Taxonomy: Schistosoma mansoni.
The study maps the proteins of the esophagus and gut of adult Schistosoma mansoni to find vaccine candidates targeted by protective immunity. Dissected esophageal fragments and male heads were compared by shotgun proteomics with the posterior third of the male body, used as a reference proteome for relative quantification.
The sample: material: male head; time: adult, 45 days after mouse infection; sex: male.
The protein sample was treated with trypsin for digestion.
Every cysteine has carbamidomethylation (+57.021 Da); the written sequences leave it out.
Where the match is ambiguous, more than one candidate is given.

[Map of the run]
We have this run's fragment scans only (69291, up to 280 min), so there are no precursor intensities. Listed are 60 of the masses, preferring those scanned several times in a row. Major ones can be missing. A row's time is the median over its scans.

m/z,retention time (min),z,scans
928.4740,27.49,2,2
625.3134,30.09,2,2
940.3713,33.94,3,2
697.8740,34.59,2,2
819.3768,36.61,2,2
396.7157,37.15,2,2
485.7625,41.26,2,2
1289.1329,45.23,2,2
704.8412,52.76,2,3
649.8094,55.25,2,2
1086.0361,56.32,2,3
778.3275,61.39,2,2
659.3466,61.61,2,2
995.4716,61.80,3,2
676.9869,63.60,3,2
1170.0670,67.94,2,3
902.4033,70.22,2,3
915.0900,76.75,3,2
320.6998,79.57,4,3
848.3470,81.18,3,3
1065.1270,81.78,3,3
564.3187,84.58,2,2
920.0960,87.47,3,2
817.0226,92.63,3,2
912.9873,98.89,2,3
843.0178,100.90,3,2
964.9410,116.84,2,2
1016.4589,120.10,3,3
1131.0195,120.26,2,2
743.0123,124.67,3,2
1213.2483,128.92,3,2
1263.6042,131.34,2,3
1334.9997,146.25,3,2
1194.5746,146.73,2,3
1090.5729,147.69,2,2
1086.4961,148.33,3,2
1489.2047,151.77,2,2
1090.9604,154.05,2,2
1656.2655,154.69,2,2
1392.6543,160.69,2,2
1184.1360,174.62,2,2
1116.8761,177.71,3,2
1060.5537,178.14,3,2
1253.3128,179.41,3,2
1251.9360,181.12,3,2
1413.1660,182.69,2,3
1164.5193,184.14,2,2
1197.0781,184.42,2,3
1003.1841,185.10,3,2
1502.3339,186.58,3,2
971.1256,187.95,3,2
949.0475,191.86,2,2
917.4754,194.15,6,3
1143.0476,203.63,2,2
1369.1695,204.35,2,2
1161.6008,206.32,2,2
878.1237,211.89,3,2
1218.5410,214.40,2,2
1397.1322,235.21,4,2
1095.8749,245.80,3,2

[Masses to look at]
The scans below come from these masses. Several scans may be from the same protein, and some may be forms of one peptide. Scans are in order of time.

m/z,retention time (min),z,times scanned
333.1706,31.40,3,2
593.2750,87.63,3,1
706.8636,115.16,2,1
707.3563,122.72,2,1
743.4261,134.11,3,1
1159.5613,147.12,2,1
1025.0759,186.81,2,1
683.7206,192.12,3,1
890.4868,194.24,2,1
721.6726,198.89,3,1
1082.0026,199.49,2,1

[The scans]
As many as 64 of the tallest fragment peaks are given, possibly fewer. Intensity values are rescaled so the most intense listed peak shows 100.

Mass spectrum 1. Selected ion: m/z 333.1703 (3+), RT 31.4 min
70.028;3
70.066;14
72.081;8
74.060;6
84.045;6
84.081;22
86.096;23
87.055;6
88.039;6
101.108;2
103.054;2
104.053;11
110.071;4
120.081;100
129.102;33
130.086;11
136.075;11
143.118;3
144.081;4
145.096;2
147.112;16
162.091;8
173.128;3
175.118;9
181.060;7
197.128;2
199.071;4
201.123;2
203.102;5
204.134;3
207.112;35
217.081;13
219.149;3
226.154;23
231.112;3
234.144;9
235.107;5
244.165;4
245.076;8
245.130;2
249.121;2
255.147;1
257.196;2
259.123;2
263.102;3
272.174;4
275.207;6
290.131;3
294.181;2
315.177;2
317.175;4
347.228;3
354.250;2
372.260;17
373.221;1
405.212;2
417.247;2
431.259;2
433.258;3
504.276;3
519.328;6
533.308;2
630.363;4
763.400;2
Proposed sequence: SFDEFPKK - 99%
Fragment ions: 70.066 imm P, 74.060 y1^2, 84.045 imm E-H2O, 84.081 imm K-NH3, 88.039 imm D, 101.108 imm K, 120.081 imm F, 129.102 y1-H2O, 130.086 y1-NH3, 147.112 y1, 207.112 a2, 217.081 internal DE-CO, 226.154 internal PK, 235.107 b2, 245.076 internal DE, 245.130 internal FP, 257.196 y2-H2O, 263.102 internal FD, 275.207 y2, 354.250 y3-H2O, 372.260 y3, 373.221 internal FPK, 519.328 y4, 630.363 y5-H2O, 763.400 y6

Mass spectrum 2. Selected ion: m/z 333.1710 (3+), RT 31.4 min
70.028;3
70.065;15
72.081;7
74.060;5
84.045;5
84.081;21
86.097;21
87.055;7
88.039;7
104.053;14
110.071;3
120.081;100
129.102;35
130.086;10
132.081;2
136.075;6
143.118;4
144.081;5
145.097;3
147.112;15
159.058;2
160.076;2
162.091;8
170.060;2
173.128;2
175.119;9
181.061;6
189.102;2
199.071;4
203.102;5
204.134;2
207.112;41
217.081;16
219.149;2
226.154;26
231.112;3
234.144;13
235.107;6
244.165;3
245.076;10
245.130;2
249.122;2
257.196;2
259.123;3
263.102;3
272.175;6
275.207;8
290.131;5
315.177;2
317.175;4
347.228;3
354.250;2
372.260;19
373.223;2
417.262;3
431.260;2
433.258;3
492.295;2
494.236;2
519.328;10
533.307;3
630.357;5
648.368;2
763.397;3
Same precursor as scan 1 and at about the same time. Shared peaks include that scan's b2, y1, y1^2, y2, y3, y4 and y6.
Proposed sequence: SFDEFPKK - 99%
Fragment ions: 70.065 imm P, 74.060 y1^2, 84.045 imm E-H2O, 84.081 imm K-NH3, 88.039 imm D, 120.081 imm F, 129.102 y1-H2O, 130.086 y1-NH3, 147.112 y1, 207.112 a2, 217.081 internal DE-CO, 226.154 internal PK, 235.107 b2, 245.076 internal DE, 245.130 internal FP, 257.196 y2-H2O, 263.102 internal FD, 275.207 y2, 354.250 y3-H2O, 372.260 y3, 373.223 internal FPK, 519.328 y4, 630.357 y5-H2O, 648.368 y5, 763.397 y6

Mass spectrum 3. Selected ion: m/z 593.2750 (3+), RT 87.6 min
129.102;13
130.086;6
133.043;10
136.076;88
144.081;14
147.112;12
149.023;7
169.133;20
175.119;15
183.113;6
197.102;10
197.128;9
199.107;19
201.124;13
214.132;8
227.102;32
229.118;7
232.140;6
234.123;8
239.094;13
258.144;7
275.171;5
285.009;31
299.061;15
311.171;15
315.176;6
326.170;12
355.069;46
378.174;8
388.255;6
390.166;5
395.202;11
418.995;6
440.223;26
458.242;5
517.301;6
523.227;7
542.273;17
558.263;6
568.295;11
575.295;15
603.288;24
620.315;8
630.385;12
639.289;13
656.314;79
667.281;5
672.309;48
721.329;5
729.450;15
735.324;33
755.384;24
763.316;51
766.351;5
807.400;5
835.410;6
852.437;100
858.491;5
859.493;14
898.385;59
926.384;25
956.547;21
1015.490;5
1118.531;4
Proposed sequence: GRPEYCYPVNFYGR - 99%
Fragment ions: 133.043 imm C(cam), 136.076 imm Y, 169.133 internal PV-CO, 175.119 y1, 197.102 b2-NH3, 197.128 internal PV, 199.107 internal PE-CO, 214.132 b2, 227.102 internal PE, 232.140 y2, 311.171 internal PVN, 378.174 y3-NH3, 390.166 internal PEY, 395.202 y3, 440.223 b4, 458.242 internal PVNF, 542.273 y4, 575.295 a5, 603.288 b5, 639.289 y5-NH3, 656.314 y5, 735.324 a6, 755.384 y6, 763.316 b6, 835.410 y7-NH3, 852.437 y7, 898.385 a7, 926.384 b7, 1015.490 y8
Looks chimeric with: IDPEVLEIQK (2+, m/z 592.33): 147.112 y1, 229.118 b2, 275.171 y2, 326.170 b3, 388.255 y3, 517.301 y4, 630.385 y5, 729.450 y6, 858.491 y7

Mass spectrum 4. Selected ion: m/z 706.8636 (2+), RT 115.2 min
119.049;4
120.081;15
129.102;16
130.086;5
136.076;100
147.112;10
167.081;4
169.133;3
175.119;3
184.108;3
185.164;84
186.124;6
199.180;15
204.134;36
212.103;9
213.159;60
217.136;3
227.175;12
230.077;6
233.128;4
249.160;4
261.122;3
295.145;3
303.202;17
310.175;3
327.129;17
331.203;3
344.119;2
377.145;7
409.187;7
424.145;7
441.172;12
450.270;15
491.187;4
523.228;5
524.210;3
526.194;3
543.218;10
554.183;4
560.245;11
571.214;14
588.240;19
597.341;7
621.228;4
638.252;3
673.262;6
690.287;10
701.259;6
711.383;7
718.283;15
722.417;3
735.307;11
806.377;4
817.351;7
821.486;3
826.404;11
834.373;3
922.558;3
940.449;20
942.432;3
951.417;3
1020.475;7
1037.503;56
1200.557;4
Proposed sequence: VLYPNDNFFVGK - 99%
Fragment ions: 120.081 imm F, 129.102 y1-H2O, 130.086 y1-NH3, 136.076 imm Y, 147.112 y1, 184.108 internal PN-CO, 185.164 a2, 186.124 y2-H2O, 204.134 y2, 212.103 internal PN, 213.159 b2, 230.077 internal ND, 233.128 internal YP-CO, 261.122 internal YP, 295.145 internal FF, 303.202 y3, 327.129 internal PND, 344.119 internal NDN, 377.145 internal DNF, 409.187 internal NFF, 441.172 internal PNDN, 450.270 y4, 491.187 internal NDNF, 524.210 internal DNFF, 588.240 internal PNDNF, 597.341 y5, 711.383 y6, 735.307 internal PNDNFF, 826.404 y7, 940.449 y8, 1020.475 y9-NH3, 1037.503 y9, 1200.557 y10

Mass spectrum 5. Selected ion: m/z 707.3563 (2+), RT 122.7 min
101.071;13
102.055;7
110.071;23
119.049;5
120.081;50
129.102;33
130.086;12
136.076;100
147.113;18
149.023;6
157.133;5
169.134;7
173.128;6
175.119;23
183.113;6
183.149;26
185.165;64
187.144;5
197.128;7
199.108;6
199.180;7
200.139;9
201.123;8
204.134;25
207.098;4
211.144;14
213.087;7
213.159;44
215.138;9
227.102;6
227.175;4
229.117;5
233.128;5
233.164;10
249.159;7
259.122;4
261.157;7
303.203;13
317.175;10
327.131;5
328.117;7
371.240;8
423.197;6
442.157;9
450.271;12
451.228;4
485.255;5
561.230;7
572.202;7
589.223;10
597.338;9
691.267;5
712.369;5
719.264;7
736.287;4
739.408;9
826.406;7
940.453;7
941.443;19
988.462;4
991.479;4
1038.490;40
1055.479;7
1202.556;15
Compared with scan 4, the neutral mass is about 0.99 Da heavier. The peaks in common include that scan's b2, y1, y2, y3, y4, y5 and y7. Shifted by that mass: scan 4's y8 to 941.443, y9 to 1038.490.
Proposed sequence: VLYPN[Deamidated]DNFFVGK - 55%; VLYPNDN[Deamidated]FFVGK - 45%
Same sequence; the site is what is uncertain.
Fragment ions (best match): 120.081 imm F, 129.102 y1-H2O, 130.086 y1-NH3, 136.076 imm Y, 147.113 y1, 185.165 a2, 204.134 y2, 213.087 internal PN[Deamidated], 213.159 b2, 303.203 y3, 328.117 internal PN[Deamidated]D, 442.157 internal PN[Deamidated]DN, 450.271 y4, 589.223 internal PN[Deamidated]DNF, 597.338 y5, 826.406 y7, 941.443 y8, 1038.490 y9

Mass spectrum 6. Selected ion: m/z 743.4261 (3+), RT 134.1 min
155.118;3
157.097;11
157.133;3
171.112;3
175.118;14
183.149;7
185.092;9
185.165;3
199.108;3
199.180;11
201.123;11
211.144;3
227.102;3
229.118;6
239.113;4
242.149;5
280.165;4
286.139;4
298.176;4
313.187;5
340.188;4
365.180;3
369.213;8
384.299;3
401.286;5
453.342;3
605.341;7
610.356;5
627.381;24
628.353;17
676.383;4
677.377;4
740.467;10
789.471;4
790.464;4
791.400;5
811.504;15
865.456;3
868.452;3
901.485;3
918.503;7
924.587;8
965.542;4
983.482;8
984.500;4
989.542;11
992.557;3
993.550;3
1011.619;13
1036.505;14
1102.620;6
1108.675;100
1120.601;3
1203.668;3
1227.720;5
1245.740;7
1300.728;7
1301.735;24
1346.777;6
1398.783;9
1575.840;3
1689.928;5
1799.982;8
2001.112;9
Proposed sequence: KVAIQLNDTHPSLAIPELLR - 99%
Fragment ions: 157.097 internal PS-CO, 171.112 internal VA, 175.118 y1, 185.092 internal PS, 199.108 internal PE-CO, 201.123 internal SL, 211.144 b2-NH3, 227.102 internal PE, 239.113 internal TH, 242.149 internal IQ, 280.165 internal PSL-H2O, 298.176 internal PSL, 313.187 internal AIQ, 340.188 internal IPE, 369.213 internal PSLA, 401.286 y3, 610.356 y5-NH3, 627.381 y5, 740.467 y6, 811.504 y7, 924.587 y8, 965.542 y17^2, 1011.619 y9, 1108.675 y10, 1120.601 b10, 1227.720 y11-H2O, 1245.740 y11, 1346.777 y12, 1575.840 y14, 2001.112 y18

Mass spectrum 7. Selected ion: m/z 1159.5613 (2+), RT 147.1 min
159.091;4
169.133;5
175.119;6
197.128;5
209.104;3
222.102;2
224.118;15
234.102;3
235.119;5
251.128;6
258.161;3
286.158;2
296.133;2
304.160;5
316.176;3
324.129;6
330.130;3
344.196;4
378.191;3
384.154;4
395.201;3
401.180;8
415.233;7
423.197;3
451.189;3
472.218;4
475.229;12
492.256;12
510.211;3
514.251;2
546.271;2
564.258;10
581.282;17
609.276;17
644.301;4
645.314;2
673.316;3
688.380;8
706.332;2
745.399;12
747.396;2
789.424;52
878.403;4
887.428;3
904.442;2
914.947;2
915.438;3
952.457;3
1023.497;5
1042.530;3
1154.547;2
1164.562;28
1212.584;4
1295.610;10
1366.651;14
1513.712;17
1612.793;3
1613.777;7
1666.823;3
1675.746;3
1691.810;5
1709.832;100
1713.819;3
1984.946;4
Proposed sequence: WVDAHPVFAMPYDTPVPGYR - 99%
Fragment ions: 159.091 imm W, 169.133 internal PV-CO, 175.119 y1, 197.128 internal PV, 209.104 internal AH, 235.119 internal HP, 258.161 a2, 286.158 b2, 324.129 internal DAH, 344.196 internal PVF, 395.201 y3, 401.180 b3, 415.233 internal PVFA, 423.197 internal VDAH, 472.218 b4, 475.229 y4-NH3, 492.256 y4, 546.271 internal PVFAM, 581.282 a5, 609.276 b5, 673.316 internal PYDTPV, 688.380 y6, 706.332 b6, 789.424 y7, 887.428 y8-NH3, 904.442 y8, 914.947 y16-H2O^2, 915.438 y16-NH3^2, 952.457 b8, 1023.497 b9, 1154.547 b10, 1164.562 y10, 1295.610 y11, 1366.651 y12, 1513.712 y13, 1612.793 y14, 1691.810 y15-H2O, 1709.832 y15

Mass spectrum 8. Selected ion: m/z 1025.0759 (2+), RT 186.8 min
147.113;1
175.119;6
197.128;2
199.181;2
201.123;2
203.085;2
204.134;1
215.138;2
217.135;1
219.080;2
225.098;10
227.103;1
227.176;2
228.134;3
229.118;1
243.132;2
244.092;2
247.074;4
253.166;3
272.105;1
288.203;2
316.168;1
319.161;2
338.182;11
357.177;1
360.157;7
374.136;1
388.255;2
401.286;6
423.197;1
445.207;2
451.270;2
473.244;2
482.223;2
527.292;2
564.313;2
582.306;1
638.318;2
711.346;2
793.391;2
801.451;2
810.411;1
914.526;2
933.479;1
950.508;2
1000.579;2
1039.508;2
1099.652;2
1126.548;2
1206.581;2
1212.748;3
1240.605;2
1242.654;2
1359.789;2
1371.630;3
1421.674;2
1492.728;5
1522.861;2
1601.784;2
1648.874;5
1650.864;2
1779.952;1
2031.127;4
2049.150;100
Proposed sequence: LRQEYFLVAATLQDIIR - 99%
Fragment ions: 175.119 y1, 253.166 b2-NH3, 288.203 y2, 401.286 y3, 527.292 b4, 933.479 b7-NH3, 950.508 b7, 1000.579 y9, 1099.652 y10, 1359.789 y12, 1522.861 y13, 1648.874 b14, 1779.952 y15, 2049.150 prec

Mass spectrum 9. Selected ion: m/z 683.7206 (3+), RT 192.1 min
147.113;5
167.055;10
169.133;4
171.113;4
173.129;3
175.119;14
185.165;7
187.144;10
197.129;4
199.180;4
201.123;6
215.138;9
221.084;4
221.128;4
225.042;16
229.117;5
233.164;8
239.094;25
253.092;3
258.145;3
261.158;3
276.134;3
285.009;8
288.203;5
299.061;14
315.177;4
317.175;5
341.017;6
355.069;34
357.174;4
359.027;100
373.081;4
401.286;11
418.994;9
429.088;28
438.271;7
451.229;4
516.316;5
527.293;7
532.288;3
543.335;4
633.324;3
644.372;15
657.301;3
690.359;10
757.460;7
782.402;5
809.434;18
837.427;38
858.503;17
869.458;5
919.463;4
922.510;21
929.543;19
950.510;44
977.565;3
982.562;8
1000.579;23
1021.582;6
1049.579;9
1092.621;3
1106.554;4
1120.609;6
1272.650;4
The same neutral mass as scan 8, at another charge, but 5 min later. The peaks in common include scan 8's b4, b7, y1, y2, y3 and y9.
Proposed sequence: LRQEYFLVAATLQDIIR - 99%
Fragment ions: 175.119 y1, 288.203 y2, 357.174 internal LQD, 401.286 y3, 516.316 y4, 527.293 b4, 644.372 y5, 690.359 b5, 757.460 y6, 809.434 a6, 837.427 b6, 858.503 y7, 922.510 a7, 929.543 y8, 950.510 b7, 982.562 y9-H2O, 1000.579 y9, 1021.582 a8, 1049.579 b8, 1092.621 a9, 1120.609 b9

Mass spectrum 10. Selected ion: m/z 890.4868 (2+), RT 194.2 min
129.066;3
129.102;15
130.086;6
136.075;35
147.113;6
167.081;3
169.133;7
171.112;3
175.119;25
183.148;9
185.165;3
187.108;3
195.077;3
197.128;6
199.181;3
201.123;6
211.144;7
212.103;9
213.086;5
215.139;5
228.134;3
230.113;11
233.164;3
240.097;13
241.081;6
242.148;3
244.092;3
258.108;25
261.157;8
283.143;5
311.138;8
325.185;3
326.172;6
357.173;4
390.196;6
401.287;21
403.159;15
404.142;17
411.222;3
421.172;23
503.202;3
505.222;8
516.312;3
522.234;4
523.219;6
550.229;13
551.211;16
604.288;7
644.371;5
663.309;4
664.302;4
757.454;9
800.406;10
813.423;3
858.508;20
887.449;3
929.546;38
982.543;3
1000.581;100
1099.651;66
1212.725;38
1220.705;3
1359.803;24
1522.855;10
Against scan 8, the neutral mass is about 269.18 Da lighter. Recurring here: scan 8's y1, y3, y9, y10, y12 and y13. Shifted by that mass: scan 8's b4 to 258.108 (b2 here).
Proposed sequence: QEYFLVAATLQDIIR - 99%
Fragment ions: 136.075 imm Y, 171.112 internal VA, 175.119 y1, 197.128 internal TL-H2O, 215.139 internal TL, 230.113 a2, 233.164 internal FL-CO, 240.097 b2-H2O, 241.081 b2-NH3, 242.148 internal LQ, 244.092 internal QD, 258.108 b2, 261.157 internal FL, 283.143 internal YF-CO, 311.138 internal YF, 401.287 y3, 403.159 b3-H2O, 404.142 b3-NH3, 421.172 b3, 516.312 y4, 550.229 b4-H2O, 551.211 b4-NH3, 644.371 y5, 663.309 b5-H2O, 664.302 b5-NH3, 757.454 y6, 858.508 y7, 929.546 y8, 1000.581 y9, 1099.651 y10, 1212.725 y11, 1359.803 y12, 1522.855 y13

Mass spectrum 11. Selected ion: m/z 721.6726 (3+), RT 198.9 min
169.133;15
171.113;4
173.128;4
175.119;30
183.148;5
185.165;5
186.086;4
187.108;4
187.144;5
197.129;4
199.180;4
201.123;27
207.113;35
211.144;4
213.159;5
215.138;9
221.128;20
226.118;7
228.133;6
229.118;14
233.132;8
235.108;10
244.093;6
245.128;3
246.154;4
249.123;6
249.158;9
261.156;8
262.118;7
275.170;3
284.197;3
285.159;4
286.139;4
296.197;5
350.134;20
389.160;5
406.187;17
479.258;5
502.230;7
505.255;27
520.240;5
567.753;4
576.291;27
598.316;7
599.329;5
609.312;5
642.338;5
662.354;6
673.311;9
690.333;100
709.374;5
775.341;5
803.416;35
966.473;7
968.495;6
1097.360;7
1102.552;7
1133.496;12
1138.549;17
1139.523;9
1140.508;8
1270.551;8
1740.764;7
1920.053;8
Proposed sequence: SFDLGIFNMGDYINAVCAR - 99%
Fragment ions: 171.113 internal LG, 175.119 y1, 186.086 internal NA, 201.123 internal DL-CO, 207.113 a2, 228.133 internal IN, 229.118 internal DL, 235.108 b2, 246.154 y2, 262.118 internal FN, 284.197 internal LGI, 286.139 internal DLG, 350.134 b3, 389.160 y3-NH3, 406.187 y3, 502.230 b5-H2O, 505.255 y4, 520.240 b5, 576.291 y5, 673.311 y6-NH3, 690.333 y6, 803.416 y7, 966.473 y8

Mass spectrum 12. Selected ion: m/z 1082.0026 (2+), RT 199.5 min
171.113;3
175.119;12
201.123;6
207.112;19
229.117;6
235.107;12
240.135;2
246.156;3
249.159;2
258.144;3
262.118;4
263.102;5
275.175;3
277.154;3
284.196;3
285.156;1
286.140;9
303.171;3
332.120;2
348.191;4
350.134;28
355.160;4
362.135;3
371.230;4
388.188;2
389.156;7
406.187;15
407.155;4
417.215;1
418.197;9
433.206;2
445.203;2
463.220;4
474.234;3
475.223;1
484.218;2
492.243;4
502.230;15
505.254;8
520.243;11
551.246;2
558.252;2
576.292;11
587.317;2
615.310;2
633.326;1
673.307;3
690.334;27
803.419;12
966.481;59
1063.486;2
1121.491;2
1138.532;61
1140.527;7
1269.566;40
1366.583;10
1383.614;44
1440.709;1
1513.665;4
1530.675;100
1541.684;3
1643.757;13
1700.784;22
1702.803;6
The same neutral mass as scan 11, in a different charge state. The peaks in common include scan 11's y1, y2, y3, y4, y5, y6, y7 and y8.
Proposed sequence: SFDLGIFNMGDYINAVCAR - 99%
Fragment ions: 171.113 internal LG, 175.119 y1, 201.123 internal DL-CO, 207.112 a2, 229.117 internal DL, 235.107 b2, 246.156 y2, 249.159 internal YI-CO, 262.118 internal FN, 263.102 internal FD, 277.154 internal YI, 284.196 internal LGI, 285.156 internal NAV, 286.140 internal DLG, 332.120 b3-H2O, 350.134 b3, 389.156 y3-NH3, 406.187 y3, 433.206 internal FDLG, 445.203 b4-H2O, 463.220 b4, 492.243 a5, 502.230 b5-H2O, 505.254 y4, 520.243 b5, 576.292 y5, 615.310 b6-H2O, 633.326 b6, 673.307 y6-NH3, 690.334 y6, 803.419 y7, 966.481 y8, 1063.486 y9-H2O, 1121.491 y10-NH3, 1138.532 y10, 1269.566 y11, 1366.583 y12-NH3, 1383.614 y12, 1513.665 y13-NH3, 1530.675 y13, 1643.757 y14, 1700.784 y15

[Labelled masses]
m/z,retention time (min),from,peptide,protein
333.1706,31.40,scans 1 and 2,SFDEFPKK,"Alpha-1,4 glucan phosphorylase (A0A3Q0KNL7)"
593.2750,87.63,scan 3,GRPEYCYPVNFYGR,"Alpha-1,4 glucan phosphorylase (A0A3Q0KNL7)"
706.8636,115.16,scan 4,VLYPNDNFFVGK,"Alpha-1,4 glucan phosphorylase (A0A3Q0KNL7)"
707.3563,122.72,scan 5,VLYPN[Deamidated]DNFFVGK (site uncertain),"Alpha-1,4 glucan phosphorylase (A0A3Q0KNL7)"
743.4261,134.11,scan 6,KVAIQLNDTHPSLAIPELLR,"Alpha-1,4 glucan phosphorylase (A0A3Q0KNL7)"
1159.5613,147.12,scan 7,WVDAHPVFAMPYDTPVPGYR,"Alpha-1,4 glucan phosphorylase (A0A3Q0KNL7)"
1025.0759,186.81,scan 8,LRQEYFLVAATLQDIIR,"Alpha-1,4 glucan phosphorylase (A0A3Q0KNL7)"
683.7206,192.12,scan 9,LRQEYFLVAATLQDIIR,"Alpha-1,4 glucan phosphorylase (A0A3Q0KNL7)"
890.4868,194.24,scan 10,QEYFLVAATLQDIIR,"Alpha-1,4 glucan phosphorylase (A0A3Q0KNL7)"
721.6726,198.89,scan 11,SFDLGIFNMGDYINAVCAR,"Alpha-1,4 glucan phosphorylase (A0A3Q0KNL7)"
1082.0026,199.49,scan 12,SFDLGIFNMGDYINAVCAR,"Alpha-1,4 glucan phosphorylase (A0A3Q0KNL7)"

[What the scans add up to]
- Scans 1, 2, 3, 4, 5, 6, 7, 8, 9, 10, 11 and 12: 8 peptides of Alpha-1,4 glucan phosphorylase (A0A3Q0KNL7). These scans cover residues 190-203, 214-233, 250-268, 277-288, 292-308 and 319-345 of its 841 residues.